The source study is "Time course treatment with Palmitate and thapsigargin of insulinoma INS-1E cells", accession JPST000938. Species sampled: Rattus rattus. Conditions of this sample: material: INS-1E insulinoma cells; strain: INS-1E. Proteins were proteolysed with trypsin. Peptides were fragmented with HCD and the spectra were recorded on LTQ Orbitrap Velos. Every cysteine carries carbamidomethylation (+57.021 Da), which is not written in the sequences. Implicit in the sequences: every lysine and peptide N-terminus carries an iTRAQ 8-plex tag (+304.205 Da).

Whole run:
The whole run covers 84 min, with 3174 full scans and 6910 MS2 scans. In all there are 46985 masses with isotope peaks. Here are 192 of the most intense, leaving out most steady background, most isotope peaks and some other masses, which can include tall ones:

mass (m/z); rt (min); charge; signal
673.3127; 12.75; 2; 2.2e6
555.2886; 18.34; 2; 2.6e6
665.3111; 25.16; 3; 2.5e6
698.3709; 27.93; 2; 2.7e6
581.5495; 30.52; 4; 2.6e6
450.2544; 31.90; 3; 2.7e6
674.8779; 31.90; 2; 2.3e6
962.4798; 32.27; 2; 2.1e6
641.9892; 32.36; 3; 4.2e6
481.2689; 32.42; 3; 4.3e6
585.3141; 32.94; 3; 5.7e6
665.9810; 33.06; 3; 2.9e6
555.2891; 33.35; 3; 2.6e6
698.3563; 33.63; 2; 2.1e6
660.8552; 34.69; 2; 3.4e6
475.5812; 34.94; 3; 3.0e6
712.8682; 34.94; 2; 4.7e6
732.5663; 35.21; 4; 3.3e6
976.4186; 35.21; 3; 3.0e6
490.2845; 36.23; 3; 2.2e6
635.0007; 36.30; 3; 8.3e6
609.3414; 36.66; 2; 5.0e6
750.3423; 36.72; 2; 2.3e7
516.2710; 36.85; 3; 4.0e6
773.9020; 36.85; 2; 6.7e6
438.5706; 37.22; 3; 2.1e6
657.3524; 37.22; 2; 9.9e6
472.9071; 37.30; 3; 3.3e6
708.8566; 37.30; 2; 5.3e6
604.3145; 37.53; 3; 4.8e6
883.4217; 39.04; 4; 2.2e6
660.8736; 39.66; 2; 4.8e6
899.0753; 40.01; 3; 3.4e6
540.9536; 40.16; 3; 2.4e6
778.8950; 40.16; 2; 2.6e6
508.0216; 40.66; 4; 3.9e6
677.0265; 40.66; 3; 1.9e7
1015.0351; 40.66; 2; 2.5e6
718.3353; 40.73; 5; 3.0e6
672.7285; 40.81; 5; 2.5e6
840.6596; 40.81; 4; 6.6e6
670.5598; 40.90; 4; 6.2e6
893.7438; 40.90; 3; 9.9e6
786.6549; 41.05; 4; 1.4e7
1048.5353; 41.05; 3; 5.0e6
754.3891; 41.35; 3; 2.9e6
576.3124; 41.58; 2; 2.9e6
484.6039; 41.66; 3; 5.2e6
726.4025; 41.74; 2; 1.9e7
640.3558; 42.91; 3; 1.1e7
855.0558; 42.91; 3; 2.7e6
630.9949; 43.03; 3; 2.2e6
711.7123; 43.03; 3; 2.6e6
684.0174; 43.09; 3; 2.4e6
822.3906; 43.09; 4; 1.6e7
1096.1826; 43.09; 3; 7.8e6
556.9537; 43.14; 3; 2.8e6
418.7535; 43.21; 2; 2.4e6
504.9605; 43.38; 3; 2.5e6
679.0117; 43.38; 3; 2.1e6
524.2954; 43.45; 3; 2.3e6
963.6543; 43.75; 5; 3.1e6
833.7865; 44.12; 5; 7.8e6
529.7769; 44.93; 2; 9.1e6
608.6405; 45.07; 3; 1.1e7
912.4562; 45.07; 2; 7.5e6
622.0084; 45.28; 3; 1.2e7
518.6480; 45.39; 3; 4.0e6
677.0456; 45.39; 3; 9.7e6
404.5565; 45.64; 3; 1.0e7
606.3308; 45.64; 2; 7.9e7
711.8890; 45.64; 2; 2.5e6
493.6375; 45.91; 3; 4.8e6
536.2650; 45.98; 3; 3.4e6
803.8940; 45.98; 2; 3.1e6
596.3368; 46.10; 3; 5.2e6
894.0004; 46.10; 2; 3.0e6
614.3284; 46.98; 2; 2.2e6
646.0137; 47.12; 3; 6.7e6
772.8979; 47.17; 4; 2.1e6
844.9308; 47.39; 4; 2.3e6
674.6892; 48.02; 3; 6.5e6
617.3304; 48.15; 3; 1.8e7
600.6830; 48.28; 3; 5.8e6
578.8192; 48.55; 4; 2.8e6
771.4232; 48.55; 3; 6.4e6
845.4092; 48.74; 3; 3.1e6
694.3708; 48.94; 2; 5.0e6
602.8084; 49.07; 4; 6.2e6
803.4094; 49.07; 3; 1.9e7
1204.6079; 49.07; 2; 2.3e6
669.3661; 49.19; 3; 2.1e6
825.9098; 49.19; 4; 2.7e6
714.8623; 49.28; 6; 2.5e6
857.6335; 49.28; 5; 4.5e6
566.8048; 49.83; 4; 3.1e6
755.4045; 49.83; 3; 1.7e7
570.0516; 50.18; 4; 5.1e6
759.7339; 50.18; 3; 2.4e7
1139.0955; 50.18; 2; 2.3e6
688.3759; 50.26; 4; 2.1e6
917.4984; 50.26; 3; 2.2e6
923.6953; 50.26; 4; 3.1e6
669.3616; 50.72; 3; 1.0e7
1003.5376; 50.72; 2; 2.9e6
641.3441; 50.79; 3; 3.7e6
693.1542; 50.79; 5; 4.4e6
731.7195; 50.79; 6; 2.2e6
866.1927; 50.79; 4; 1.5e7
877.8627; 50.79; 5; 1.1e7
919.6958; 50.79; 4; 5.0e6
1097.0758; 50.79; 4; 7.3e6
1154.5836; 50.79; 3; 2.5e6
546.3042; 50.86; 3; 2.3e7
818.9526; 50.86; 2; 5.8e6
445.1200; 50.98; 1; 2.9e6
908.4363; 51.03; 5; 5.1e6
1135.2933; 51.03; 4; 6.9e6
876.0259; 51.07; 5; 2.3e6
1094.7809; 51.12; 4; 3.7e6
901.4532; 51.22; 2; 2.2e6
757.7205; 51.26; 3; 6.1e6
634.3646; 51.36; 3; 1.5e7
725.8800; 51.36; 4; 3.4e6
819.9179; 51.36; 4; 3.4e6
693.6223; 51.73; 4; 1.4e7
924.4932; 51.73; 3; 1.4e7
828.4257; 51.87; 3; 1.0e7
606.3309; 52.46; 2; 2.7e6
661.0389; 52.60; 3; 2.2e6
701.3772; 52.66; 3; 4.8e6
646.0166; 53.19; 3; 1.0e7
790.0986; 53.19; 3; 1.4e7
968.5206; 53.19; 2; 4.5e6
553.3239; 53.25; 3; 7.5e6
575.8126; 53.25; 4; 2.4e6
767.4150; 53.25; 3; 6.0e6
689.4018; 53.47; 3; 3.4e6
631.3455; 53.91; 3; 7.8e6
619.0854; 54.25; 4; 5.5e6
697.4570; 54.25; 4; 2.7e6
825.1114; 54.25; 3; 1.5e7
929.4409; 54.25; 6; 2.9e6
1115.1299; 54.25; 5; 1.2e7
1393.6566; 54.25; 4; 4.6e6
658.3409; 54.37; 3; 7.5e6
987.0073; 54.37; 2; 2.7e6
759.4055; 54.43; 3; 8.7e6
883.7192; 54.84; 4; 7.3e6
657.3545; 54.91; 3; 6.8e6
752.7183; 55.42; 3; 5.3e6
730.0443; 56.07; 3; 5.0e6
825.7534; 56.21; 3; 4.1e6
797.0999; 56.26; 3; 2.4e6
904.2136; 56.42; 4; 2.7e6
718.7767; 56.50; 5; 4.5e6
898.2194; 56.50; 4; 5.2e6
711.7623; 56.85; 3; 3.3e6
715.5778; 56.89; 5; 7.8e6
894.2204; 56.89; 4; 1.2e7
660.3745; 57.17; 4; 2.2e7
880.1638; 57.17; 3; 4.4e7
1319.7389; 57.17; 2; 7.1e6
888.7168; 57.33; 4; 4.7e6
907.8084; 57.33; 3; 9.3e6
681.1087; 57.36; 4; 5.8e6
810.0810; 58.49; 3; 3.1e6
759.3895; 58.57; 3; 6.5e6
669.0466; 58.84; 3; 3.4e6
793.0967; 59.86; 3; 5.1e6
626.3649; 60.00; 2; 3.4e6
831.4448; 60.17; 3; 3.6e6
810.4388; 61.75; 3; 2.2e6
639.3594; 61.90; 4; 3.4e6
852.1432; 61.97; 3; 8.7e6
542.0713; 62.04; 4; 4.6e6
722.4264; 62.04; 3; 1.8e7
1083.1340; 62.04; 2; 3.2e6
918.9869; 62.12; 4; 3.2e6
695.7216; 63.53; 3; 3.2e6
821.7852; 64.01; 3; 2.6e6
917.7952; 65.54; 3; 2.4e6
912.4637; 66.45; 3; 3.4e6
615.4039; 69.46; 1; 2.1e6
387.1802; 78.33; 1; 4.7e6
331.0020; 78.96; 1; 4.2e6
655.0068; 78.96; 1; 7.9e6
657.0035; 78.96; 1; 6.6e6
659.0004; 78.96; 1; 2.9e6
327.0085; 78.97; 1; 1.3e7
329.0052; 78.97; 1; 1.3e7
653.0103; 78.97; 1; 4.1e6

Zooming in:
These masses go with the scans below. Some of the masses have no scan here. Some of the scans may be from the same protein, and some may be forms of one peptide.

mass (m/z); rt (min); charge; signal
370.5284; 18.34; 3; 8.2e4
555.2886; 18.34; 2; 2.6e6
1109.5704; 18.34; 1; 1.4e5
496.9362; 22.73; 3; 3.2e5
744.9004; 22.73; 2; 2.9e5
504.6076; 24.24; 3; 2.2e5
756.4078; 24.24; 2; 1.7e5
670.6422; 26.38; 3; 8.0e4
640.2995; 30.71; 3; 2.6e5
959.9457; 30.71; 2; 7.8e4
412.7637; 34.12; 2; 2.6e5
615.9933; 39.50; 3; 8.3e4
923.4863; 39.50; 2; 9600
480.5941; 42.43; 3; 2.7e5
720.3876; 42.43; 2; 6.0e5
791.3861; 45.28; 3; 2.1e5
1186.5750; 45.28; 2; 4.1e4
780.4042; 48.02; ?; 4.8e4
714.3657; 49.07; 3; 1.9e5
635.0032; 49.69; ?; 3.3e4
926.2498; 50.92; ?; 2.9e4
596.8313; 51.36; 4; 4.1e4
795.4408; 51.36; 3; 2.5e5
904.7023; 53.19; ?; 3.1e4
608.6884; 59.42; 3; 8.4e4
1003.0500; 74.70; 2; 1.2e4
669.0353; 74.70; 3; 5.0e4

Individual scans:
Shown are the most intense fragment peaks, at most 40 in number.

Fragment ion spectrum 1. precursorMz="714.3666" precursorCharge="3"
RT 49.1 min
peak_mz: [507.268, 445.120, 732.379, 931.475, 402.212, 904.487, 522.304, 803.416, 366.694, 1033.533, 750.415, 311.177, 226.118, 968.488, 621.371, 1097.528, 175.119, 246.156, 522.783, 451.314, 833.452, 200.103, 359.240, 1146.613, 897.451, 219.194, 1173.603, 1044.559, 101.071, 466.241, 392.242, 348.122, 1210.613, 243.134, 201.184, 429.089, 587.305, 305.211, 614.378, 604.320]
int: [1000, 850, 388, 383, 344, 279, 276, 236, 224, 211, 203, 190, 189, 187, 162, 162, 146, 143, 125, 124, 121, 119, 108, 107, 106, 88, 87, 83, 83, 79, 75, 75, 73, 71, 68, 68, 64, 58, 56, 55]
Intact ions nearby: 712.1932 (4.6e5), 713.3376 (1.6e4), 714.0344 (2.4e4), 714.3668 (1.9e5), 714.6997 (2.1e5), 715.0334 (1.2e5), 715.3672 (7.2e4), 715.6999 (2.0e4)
Explained peaks: 175.119 (y(1) +R) | 246.156 (y(2) +A) | 359.240 (y(3) +L) | 522.304 (y(4) +Y) | 621.371 (y(5) +V) | 750.415 (y(6) +E) | 897.451 (y(7) +M[Oxidation]) | 968.488 (y(8) +A) | 1097.528 (y(9) +E) | 1210.613 (y(10) +L) | 392.242 (b(1) +S) | 507.268 (b(2) +D) | 604.320 (b(3) +P) | 732.379 (b(4) +Q) | 803.416 (b(5) +A) | 931.475 (b(6) +Q) | 1044.559 (b(7) +L) | 1173.603 (b(8) +E) | 833.452 (y(7)-CH4SO) | 904.487 (y(8)-CH4SO) | 1033.533 (y(9)-CH4SO) | 1146.613 (y(10)-CH4SO) | 200.103 (internal QA) | 226.118 (internal PQ) | 243.134 (internal LE) | 348.122 (internal EAM[Oxidation]) | 101.071 (imm Q) | 305.211 (intact tag)
Possible sequences:
* SDPQAQLEAM[Oxidation]EVYLAR (0.99)
From: tetrahydrofolate synthase (Fpgs, A0ABK0LTV5, Rattus norvegicus)

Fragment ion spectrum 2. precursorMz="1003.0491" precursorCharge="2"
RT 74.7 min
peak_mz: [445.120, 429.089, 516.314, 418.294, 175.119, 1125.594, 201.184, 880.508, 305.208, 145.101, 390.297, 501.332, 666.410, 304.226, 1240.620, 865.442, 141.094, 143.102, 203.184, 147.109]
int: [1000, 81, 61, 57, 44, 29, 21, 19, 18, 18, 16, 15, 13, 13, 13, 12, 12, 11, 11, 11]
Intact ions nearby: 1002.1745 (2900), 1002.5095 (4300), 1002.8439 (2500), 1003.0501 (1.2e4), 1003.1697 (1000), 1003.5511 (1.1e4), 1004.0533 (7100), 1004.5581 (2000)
Explained peaks: 175.119 (y(1) +R) | 516.314 (y(4) +VLE) | 865.442 (y(7) +AYD) | 1125.594 (y(9) +FI) | 1240.620 (y(10) +D) | 418.294 (b(1) +I) | 666.410 (b(3) +TF) | 880.508 (b(5) +VD) | 501.332 (b(2)-H2O) | 390.297 (a(1)) | 305.208 (intact tag)
Possible sequences:
* ITFVDFIAYDVLER (0.99)
From: Glutathione S-transferase Mu 7 (Gstm7, P08009, Rattus norvegicus)

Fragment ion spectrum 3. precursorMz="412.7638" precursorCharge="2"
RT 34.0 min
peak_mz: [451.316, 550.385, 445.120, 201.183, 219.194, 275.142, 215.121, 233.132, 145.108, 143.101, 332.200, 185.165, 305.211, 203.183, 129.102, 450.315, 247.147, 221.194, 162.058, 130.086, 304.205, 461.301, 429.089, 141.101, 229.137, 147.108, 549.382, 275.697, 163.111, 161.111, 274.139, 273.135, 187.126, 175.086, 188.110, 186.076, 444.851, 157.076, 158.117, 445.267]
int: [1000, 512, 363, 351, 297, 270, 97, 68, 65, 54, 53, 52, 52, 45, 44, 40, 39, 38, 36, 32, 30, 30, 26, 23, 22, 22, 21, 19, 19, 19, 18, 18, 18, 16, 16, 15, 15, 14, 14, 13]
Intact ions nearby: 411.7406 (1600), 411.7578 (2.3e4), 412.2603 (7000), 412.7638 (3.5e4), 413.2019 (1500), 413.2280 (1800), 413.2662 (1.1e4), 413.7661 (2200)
Explained peaks: no ion series assigned
Possible sequences: no reliable match

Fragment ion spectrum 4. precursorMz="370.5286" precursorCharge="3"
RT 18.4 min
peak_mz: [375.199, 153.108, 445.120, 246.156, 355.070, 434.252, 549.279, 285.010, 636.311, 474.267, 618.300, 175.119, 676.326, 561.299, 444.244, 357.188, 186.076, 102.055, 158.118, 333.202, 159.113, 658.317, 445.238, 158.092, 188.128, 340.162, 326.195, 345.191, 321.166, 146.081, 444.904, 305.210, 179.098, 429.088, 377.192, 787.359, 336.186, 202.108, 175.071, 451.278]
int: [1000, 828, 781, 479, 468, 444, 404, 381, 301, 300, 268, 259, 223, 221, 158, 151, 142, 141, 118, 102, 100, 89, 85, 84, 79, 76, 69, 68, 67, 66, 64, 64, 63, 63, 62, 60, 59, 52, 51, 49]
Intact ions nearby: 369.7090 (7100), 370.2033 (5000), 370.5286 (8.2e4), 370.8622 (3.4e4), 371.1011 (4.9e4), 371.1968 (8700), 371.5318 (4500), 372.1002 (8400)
Explained peaks: 175.119 (y(1) +R) | 246.156 (y(2) +A) | 375.199 (y(3) +E) | 474.267 (y(4) +V) | 561.299 (y(5) +S) | 676.326 (y(6) +D) | 434.252 (b(1) +E) | 549.279 (b(2) +D) | 636.311 (b(3) +S) | 158.092 (y(1)-NH3) | 357.188 (y(3)-H2O) | 179.098 (y(3)-H2O^2) | 658.317 (y(6)-H2O) | 618.300 (b(3)-H2O) | 102.055 (imm E) | 305.210 (intact tag)
Possible sequences:
* EDSVEAR (0.99)
From: Chromogranin-A (Chga, P10354, Rattus norvegicus)

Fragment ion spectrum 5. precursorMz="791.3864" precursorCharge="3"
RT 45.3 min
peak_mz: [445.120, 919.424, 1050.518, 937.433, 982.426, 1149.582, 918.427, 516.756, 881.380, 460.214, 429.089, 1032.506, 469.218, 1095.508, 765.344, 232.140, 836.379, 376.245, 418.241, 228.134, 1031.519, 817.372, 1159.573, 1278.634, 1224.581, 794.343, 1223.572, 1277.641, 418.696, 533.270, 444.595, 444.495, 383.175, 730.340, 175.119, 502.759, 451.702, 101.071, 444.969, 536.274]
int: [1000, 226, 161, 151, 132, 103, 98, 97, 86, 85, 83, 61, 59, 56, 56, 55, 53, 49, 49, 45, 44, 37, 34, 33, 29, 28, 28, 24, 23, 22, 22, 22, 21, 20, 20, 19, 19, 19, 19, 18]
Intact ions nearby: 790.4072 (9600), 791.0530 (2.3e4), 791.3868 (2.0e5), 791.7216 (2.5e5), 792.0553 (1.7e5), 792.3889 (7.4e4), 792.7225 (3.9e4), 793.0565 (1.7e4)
Explained peaks: 175.119 (y(1) +R) | 232.140 (y(2) +G) | 418.241 (y(4) +SV) | 533.270 (y(5) +D) | 794.343 (y(7) +NM[Oxidation]) | 881.380 (y(8) +S) | 982.426 (y(9) +T) | 1095.508 (y(10) +I) | 1223.572 (y(11) +Q) | 376.245 (b(1) +A) | 536.274 (b(2) +C) | 765.344 (b(4) +ND) | 836.379 (b(5) +A) | 937.433 (b(6) +T) | 1050.518 (b(7) +L) | 1149.582 (b(8) +V) | 1277.641 (b(9) +Q) | 730.340 (y(7)-CH4SO) | 817.372 (y(8)-CH4SO) | 918.427 (y(9)-CH4SO) | 1031.519 (y(10)-CH4SO) | 1159.573 (y(11)-CH4SO) | 919.424 (b(6)-H2O) | 1032.506 (b(7)-H2O) | 228.134 (internal VQ) | 101.071 (imm Q) | 1224.581 (y(11) iso1) | 1278.634 (b(9) iso1)
Possible sequences:
* ACNDATLVQITSNM[Oxidation]DSVGR (0.99)
From: Guanine nucleotide-binding protein subunit beta-4 (Gnb4, O35353, Rattus norvegicus)

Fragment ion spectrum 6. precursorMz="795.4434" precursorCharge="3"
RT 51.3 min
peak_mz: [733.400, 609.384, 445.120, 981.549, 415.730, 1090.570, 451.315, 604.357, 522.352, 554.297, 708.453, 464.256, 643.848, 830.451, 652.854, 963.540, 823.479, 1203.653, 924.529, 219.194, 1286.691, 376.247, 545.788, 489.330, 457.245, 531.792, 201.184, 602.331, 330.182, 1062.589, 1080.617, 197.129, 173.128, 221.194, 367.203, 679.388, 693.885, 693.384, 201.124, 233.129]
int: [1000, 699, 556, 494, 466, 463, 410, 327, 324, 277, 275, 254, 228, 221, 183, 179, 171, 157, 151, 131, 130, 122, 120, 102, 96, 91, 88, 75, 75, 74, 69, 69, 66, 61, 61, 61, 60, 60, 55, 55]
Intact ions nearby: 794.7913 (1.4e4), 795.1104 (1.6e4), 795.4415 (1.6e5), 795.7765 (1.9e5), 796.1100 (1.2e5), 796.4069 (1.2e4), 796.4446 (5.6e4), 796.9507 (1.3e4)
Explained peaks: 451.315 (y(1) +K) | 522.352 (y(2) +A) | 609.384 (y(3) +S) | 708.453 (y(4) +V) | 823.479 (y(5) +D) | 924.529 (y(6) +T) | 981.549 (y(7) +G) | 1080.617 (y(8) +V) | 376.247 (b(1) +A) | 489.330 (b(2) +L) | 604.357 (b(3) +D) | 733.400 (b(4) +E) | 830.451 (b(5) +P) | 1090.570 (b(7) +PY) | 1203.653 (b(8) +L) | 963.540 (y(7)-H2O) | 1286.691 (b(9)-H2O) | 173.128 (internal TV-CO) | 201.124 (internal TV)
Possible sequences:
* ALDEPPYLTVGTDVSAK (0.99)
From: AT-rich interactive domain-containing protein 4B (Arid4b, Q9JKB5, Rattus norvegicus)

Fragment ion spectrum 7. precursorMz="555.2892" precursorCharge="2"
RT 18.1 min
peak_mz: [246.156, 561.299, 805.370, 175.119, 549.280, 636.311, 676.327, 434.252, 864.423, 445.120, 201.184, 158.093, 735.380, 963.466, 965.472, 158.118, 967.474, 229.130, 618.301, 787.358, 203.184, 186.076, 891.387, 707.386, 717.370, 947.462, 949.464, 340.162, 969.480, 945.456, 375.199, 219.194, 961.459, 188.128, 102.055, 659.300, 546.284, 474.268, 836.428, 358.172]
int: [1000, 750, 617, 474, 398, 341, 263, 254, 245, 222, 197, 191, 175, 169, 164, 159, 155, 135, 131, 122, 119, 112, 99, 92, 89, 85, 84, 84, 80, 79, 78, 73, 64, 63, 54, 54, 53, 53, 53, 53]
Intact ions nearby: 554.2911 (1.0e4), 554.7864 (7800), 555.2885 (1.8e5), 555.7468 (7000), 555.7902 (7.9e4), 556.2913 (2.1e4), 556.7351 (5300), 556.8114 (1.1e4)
The same neutral mass as scan 4, at another charge and at about the same time. Shared peaks include that scan's b(2), b(3), y(1), y(2), y(3), y(4), y(5) and y(6).
Explained peaks: 175.119 (y(1) +R) | 246.156 (y(2) +A) | 375.199 (y(3) +E) | 474.268 (y(4) +V) | 561.299 (y(5) +S) | 676.327 (y(6) +D) | 434.252 (b(1) +E) | 549.280 (b(2) +D) | 636.311 (b(3) +S) | 735.380 (b(4) +V) | 864.423 (b(5) +E) | 158.093 (y(1)-NH3) | 229.130 (y(2)-NH3) | 358.172 (y(3)-NH3) | 659.300 (y(6)-NH3) | 618.301 (b(3)-H2O) | 717.370 (b(4)-H2O) | 707.386 (a(4)) | 836.428 (a(5)) | 546.284 (precursor-H2O^2) | 102.055 (imm E)
Possible sequences:
* EDSVEAR (0.99)
From: Chromogranin-A (Chga, P10354, Rattus norvegicus)

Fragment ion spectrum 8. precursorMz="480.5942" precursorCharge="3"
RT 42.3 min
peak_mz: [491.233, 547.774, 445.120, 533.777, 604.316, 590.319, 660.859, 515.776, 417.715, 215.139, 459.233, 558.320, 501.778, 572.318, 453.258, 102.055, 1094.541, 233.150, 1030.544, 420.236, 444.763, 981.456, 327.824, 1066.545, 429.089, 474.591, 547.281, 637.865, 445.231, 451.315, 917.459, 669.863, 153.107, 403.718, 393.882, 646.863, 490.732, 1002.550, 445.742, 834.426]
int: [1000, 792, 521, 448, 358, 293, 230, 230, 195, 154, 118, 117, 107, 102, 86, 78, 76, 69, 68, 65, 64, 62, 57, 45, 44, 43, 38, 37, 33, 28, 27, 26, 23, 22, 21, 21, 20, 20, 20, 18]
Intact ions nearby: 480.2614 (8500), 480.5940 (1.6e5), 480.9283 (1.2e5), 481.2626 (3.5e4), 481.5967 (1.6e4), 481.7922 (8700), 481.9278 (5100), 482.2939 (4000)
Explained peaks: 233.150 (y(2) +IT) | 420.236 (b(1) +D) | 834.426 (b(4) +REE) | 417.715 (b(4)^2) | 981.456 (b(5) +M[Oxidation]) | 491.233 (b(5)^2) | 1094.541 (b(6) +L) | 547.774 (b(6)^2) | 604.316 (b(7)^2 +I) | 660.859 (b(8)^2 +I) | 102.055 (y(1)-H2O) | 215.139 (y(2)-H2O) | 917.459 (b(5)-CH4SO) | 1030.544 (b(6)-CH4SO) | 1066.545 (a(6)) | 474.591 (precursor-H2O^3)
Possible sequences:
* DREEM[Oxidation]LIIT (0.99)
From: Intraflagellar transport protein 22 homolog (Ift22, Q5FVJ7, Rattus norvegicus)

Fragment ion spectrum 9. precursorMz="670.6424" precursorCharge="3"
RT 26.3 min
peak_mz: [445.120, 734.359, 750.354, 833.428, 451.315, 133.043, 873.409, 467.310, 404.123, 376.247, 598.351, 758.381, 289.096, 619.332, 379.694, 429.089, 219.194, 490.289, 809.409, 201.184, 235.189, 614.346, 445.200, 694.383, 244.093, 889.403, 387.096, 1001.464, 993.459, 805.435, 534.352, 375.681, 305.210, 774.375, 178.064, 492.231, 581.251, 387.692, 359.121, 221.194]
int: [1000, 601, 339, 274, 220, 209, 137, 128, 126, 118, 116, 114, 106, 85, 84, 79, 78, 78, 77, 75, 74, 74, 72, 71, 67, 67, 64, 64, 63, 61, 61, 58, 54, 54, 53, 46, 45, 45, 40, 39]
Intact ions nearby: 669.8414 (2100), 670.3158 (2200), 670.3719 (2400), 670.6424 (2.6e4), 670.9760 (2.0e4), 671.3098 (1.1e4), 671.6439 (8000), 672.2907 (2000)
Explained peaks: 451.315 (y(1) +K) | 614.346 (y(2) +M[Dioxidation]) | 774.375 (y(3) +C) | 387.692 (y(3)^2) | 889.403 (y(4) +D) | 445.200 (y(4)^2) | 376.247 (b(1) +A) | 490.289 (b(2) +N) | 619.332 (b(3) +E) | 734.359 (b(4) +D) | 833.428 (b(5) +V) | 993.459 (b(6) +C) | 805.435 (a(5)) | 359.121 (internal NED) | 404.123 (internal CQD) | 133.043 (imm C(cam)) | 305.210 (intact tag)
Possible sequences:
* ANEDVCQDCM[Dioxidation]K (0.90)
From: Prosaposin (Psap, P10960, Rattus norvegicus)

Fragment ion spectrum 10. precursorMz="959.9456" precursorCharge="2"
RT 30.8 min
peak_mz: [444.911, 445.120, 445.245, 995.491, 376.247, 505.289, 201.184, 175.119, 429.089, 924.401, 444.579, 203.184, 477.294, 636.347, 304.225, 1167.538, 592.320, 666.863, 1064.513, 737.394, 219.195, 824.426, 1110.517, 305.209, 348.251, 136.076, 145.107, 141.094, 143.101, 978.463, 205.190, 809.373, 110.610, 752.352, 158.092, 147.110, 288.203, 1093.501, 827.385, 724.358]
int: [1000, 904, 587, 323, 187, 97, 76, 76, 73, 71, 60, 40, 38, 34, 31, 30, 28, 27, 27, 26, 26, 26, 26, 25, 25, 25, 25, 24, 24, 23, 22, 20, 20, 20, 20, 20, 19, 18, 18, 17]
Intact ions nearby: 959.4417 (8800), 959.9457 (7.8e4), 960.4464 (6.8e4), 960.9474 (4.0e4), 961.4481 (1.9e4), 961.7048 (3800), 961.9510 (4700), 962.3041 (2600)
Explained peaks: 175.119 (y(1) +R) | 288.203 (y(2) +I) | 636.347 (y(5) +GYQ) | 737.394 (y(6) +T) | 824.426 (y(7) +S) | 995.491 (y(9) +GN) | 1110.517 (y(10) +N[Deamidated]) | 1167.538 (y(11) +G) | 376.247 (b(1) +A) | 505.289 (b(2) +E) | 592.320 (b(3) +S) | 752.352 (b(4) +C) | 809.373 (b(5) +G) | 924.401 (b(6) +N[Deamidated]) | 158.092 (y(1)-NH3) | 978.463 (y(9)-NH3) | 1093.501 (y(10)-NH3) | 348.251 (a(1)) | 477.294 (a(2)) | 724.358 (a(4)) | 136.076 (imm Y) | 305.209 (intact tag)
Possible sequences:
* AESCGN[Deamidated]GNSTGYQIR (0.99)
From: ATP-dependent DNA/RNA helicase DHX36 (Dhx36, D4A2Z8, Rattus norvegicus)

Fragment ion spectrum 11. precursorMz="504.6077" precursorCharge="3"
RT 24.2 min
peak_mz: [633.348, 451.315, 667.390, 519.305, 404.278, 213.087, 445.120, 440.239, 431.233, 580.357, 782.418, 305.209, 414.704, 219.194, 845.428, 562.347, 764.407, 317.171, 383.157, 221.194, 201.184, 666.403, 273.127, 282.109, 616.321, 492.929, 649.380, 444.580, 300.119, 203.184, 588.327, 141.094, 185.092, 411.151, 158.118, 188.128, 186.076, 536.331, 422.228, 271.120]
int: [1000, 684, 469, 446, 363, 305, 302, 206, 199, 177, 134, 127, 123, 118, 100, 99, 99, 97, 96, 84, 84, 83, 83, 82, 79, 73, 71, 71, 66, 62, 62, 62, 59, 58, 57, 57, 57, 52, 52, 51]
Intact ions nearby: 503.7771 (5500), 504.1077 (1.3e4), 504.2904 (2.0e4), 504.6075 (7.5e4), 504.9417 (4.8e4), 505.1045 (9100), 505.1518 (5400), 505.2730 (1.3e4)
Explained peaks: 451.315 (y(1) +K) | 580.357 (y(2) +E) | 667.390 (y(3) +S) | 782.418 (y(4) +D) | 440.239 (y(5)^2 +P) | 404.278 (b(1) +V) | 519.305 (b(2) +D) | 633.348 (b(3) +N) | 845.428 (b(5) +PD) | 562.347 (y(2)-H2O) | 649.380 (y(3)-H2O) | 764.407 (y(4)-H2O) | 431.233 (y(5)-H2O^2) | 616.321 (b(3)-NH3) | 185.092 (internal PD-CO) | 213.087 (internal PD) | 282.109 (internal PDS-H2O) | 300.119 (internal PDS) | 305.209 (intact tag)
Possible sequences:
* VDNPDSEK (0.99)
From: Nuclear pore complex protein Nup54 (Nup54, P70582, Rattus norvegicus)

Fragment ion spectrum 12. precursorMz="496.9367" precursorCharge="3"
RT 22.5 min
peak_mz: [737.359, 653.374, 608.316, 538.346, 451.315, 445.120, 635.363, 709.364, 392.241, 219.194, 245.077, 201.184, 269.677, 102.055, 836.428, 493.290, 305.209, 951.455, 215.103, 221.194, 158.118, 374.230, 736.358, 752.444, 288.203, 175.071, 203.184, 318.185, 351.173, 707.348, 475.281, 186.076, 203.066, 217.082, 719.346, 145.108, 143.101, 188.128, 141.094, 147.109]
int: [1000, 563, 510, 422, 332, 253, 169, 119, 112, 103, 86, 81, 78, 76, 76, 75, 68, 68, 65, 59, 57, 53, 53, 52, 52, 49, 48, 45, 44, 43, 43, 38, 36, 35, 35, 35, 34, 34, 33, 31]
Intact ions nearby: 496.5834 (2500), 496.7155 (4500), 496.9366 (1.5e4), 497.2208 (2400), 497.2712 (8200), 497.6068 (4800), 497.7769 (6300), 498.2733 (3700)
Explained peaks: 451.315 (y(1) +K) | 538.346 (y(2) +S) | 269.677 (y(2)^2) | 653.374 (y(3) +D) | 752.444 (y(4) +V) | 392.241 (b(1) +S) | 493.290 (b(2) +T) | 608.316 (b(3) +D) | 737.359 (b(4) +E) | 836.428 (b(5) +V) | 951.455 (b(6) +D) | 635.363 (y(3)-H2O) | 318.185 (y(3)-H2O^2) | 475.281 (b(2)-H2O) | 719.346 (b(4)-H2O) | 709.364 (a(4)) | 175.071 (internal DS-CO) | 203.066 (internal DS) | 215.103 (internal VD) | 217.082 (internal TD) | 245.077 (internal DE) | 102.055 (imm E) | 305.209 (intact tag)
Possible sequences:
* STDEVDSK (0.99)
From: Spectrin beta chain (Sptbn1, A6JQC5, Rattus norvegicus)

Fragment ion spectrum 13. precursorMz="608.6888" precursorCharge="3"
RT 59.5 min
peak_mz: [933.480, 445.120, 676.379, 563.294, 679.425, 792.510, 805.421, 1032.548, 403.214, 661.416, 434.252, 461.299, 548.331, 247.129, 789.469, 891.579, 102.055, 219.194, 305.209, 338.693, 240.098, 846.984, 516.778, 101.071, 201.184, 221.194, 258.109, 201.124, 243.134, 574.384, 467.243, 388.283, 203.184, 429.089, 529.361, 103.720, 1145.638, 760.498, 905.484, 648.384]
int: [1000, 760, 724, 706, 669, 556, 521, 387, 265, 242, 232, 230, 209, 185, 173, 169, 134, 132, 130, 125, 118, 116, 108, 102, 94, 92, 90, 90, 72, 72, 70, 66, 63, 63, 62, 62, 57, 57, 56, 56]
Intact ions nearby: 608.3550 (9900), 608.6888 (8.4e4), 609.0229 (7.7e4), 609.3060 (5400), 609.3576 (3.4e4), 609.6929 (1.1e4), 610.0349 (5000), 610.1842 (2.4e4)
Explained peaks: 434.252 (b(1) +E) | 102.055 (imm E) | 305.209 (intact tag)
Possible sequences:
* ENMPVGTNILK (0.60)
* RSRYTYLEK (0.10)
* something else (0.30)
From: Protocadherin Fat 3 (Fat3, Q8R508, Rattus norvegicus), if the peptide is right

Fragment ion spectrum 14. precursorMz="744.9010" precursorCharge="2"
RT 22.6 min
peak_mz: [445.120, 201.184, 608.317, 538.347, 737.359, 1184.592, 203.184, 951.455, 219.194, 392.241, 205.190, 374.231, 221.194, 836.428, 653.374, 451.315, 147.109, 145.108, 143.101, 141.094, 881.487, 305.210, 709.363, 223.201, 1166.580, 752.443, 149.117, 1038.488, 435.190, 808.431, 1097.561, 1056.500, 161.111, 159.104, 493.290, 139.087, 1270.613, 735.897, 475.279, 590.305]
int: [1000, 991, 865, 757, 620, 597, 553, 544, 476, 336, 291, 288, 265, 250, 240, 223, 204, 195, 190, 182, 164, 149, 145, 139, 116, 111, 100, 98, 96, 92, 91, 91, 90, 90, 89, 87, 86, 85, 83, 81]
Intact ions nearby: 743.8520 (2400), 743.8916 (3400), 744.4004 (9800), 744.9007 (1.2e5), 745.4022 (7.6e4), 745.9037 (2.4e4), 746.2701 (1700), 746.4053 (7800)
Same neutral mass as scan 12, in a different charge state and at about the same time. The peaks in common include scan 12's b(3), b(4), b(5), b(6), y(1), y(2), y(3) and y(4).
Explained peaks: 451.315 (y(1) +K) | 538.347 (y(2) +S) | 653.374 (y(3) +D) | 752.443 (y(4) +V) | 881.487 (y(5) +E) | 1097.561 (y(7) +TD) | 392.241 (b(1) +S) | 493.290 (b(2) +T) | 608.317 (b(3) +D) | 737.359 (b(4) +E) | 836.428 (b(5) +V) | 951.455 (b(6) +D) | 1038.488 (b(7) +S) | 475.279 (b(2)-H2O) | 590.305 (b(3)-H2O) | 709.363 (a(4)) | 808.431 (a(5)) | 735.897 (precursor-H2O^2) | 305.210 (intact tag)
Possible sequences:
* STDEVDSK (0.99)
From: Spectrin beta chain (Sptbn1, A6JQC5, Rattus norvegicus)

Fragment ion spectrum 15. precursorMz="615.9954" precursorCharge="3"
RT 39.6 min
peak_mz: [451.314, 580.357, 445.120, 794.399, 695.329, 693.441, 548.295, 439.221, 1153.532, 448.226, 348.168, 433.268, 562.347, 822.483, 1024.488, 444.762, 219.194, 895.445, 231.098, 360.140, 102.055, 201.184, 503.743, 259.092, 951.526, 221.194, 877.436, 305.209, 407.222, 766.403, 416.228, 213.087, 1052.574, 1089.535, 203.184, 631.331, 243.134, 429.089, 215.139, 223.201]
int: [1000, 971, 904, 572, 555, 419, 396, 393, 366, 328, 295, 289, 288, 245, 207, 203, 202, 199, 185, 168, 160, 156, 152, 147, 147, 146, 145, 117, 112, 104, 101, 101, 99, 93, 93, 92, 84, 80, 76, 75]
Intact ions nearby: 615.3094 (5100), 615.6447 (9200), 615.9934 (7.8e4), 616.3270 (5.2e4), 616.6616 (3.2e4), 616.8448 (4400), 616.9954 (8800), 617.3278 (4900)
Explained peaks: 451.314 (y(1) +K) | 580.357 (y(2) +E) | 693.441 (y(3) +L) | 822.483 (y(4) +E) | 951.526 (y(5) +E) | 1052.574 (y(6) +T) | 433.268 (b(1) +Q) | 548.295 (b(2) +D) | 695.329 (b(3) +M[Oxidation]) | 794.399 (b(4) +V) | 895.445 (b(5) +T) | 1024.488 (b(6) +E) | 1153.532 (b(7) +E) | 562.347 (y(2)-H2O) | 631.331 (b(3)-CH4SO) | 877.436 (b(5)-H2O) | 1089.535 (b(7)-CH4SO) | 766.403 (a(4)) | 213.087 (internal TE-H2O) | 215.139 (internal EL-CO) | 231.098 (internal TE) | 243.134 (internal EL) | 259.092 (internal EE) | 360.140 (internal TEE) | 102.055 (imm E) | 305.209 (intact tag)
Possible sequences:
* QDM[Oxidation]VTEELEK (0.99)
From: Pre-mRNA cleavage complex 2 protein Pcf11 (Pcf11, A0A8I6GJT1, Rattus norvegicus)

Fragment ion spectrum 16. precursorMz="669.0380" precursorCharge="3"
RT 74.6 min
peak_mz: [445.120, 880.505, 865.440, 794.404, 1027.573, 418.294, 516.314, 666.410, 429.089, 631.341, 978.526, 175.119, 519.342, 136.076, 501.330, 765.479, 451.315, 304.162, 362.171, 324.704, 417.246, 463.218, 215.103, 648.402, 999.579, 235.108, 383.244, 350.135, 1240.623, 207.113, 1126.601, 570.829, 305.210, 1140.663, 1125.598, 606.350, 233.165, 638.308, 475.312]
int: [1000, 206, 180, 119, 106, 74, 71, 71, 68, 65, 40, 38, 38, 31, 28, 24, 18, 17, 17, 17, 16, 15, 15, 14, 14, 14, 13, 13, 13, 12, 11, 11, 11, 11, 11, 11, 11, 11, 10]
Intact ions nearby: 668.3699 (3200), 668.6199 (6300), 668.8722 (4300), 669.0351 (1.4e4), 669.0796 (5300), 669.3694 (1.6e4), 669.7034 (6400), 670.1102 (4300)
Same neutral mass as scan 2, in a different charge state and at about the same time. The peaks in common include that scan's b(1), b(3), b(5), y(1), y(4), y(7), y(9) and y(10).
Explained peaks: 175.119 (y(1) +R) | 304.162 (y(2) +E) | 417.246 (y(3) +L) | 516.314 (y(4) +V) | 631.341 (y(5) +D) | 794.404 (y(6) +Y) | 865.440 (y(7) +A) | 978.526 (y(8) +I) | 1125.598 (y(9) +F) | 1240.623 (y(10) +D) | 418.294 (b(1) +I) | 519.342 (b(2) +T) | 666.410 (b(3) +F) | 765.479 (b(4) +V) | 880.505 (b(5) +D) | 1027.573 (b(6) +F) | 1140.663 (b(7) +I) | 501.330 (b(2)-H2O) | 648.402 (b(3)-H2O) | 999.579 (a(6)) | 207.113 (internal AY-CO) | 215.103 (internal VD) | 235.108 (internal AY) | 350.135 (internal AYD) | 362.171 (internal FVD) | 463.218 (internal TFVD) | 136.076 (imm Y) | 305.210 (intact tag) | 1126.601 (y(9) iso1)
Possible sequences:
* ITFVDFIAYDVLER (0.99)
From: Glutathione S-transferase Mu 7 (Gstm7, P08009, Rattus norvegicus)

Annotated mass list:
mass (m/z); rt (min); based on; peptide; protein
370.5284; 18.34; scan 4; EDSVEAR; Chga
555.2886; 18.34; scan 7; EDSVEAR; Chga
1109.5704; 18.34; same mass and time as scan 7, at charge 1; EDSVEAR; Chga
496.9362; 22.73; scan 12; STDEVDSK; Sptbn1
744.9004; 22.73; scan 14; STDEVDSK; Sptbn1
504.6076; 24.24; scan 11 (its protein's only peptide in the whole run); VDNPDSEK; Nup54 (rests on one peptide)
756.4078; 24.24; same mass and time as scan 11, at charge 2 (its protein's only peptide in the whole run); VDNPDSEK; Nup54 (rests on one peptide)
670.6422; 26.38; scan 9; ANEDVCQDCM[Dioxidation]K; Psap
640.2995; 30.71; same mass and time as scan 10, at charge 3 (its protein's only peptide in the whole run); AESCGN[Deamidated]GNSTGYQIR; Dhx36 (rests on one peptide)
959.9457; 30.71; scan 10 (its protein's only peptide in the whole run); AESCGN[Deamidated]GNSTGYQIR; Dhx36 (rests on one peptide)
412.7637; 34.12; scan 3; unassigned; -
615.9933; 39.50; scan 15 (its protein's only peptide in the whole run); QDM[Oxidation]VTEELEK; Pcf11 (rests on one peptide)
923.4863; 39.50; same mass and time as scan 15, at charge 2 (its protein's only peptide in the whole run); QDM[Oxidation]VTEELEK; Pcf11 (rests on one peptide)
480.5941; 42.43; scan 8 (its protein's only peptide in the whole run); DREEM[Oxidation]LIIT; Ift22 (rests on one peptide)
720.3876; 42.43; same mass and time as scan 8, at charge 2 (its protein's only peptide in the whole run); DREEM[Oxidation]LIIT; Ift22 (rests on one peptide)
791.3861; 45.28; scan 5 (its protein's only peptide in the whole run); ACNDATLVQITSNM[Oxidation]DSVGR; Gnb4 (rests on one peptide)
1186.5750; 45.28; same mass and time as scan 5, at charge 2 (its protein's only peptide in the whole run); ACNDATLVQITSNM[Oxidation]DSVGR; Gnb4 (rests on one peptide)
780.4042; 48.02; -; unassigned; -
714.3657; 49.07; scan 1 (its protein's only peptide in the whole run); SDPQAQLEAM[Oxidation]EVYLAR; Fpgs (rests on one peptide)
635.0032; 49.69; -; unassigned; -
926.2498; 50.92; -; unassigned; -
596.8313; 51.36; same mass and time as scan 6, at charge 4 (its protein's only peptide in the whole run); ALDEPPYLTVGTDVSAK; Arid4b (rests on one peptide)
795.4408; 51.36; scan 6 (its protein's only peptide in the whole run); ALDEPPYLTVGTDVSAK; Arid4b (rests on one peptide)
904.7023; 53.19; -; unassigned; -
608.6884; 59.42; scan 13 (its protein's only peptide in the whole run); ENMPVGTNILK (uncertain); Fat3, if the peptide is right (rests on one peptide)
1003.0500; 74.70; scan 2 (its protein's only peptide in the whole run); ITFVDFIAYDVLER; Gstm7 (rests on one peptide)
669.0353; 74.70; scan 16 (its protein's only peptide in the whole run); ITFVDFIAYDVLER; Gstm7 (rests on one peptide)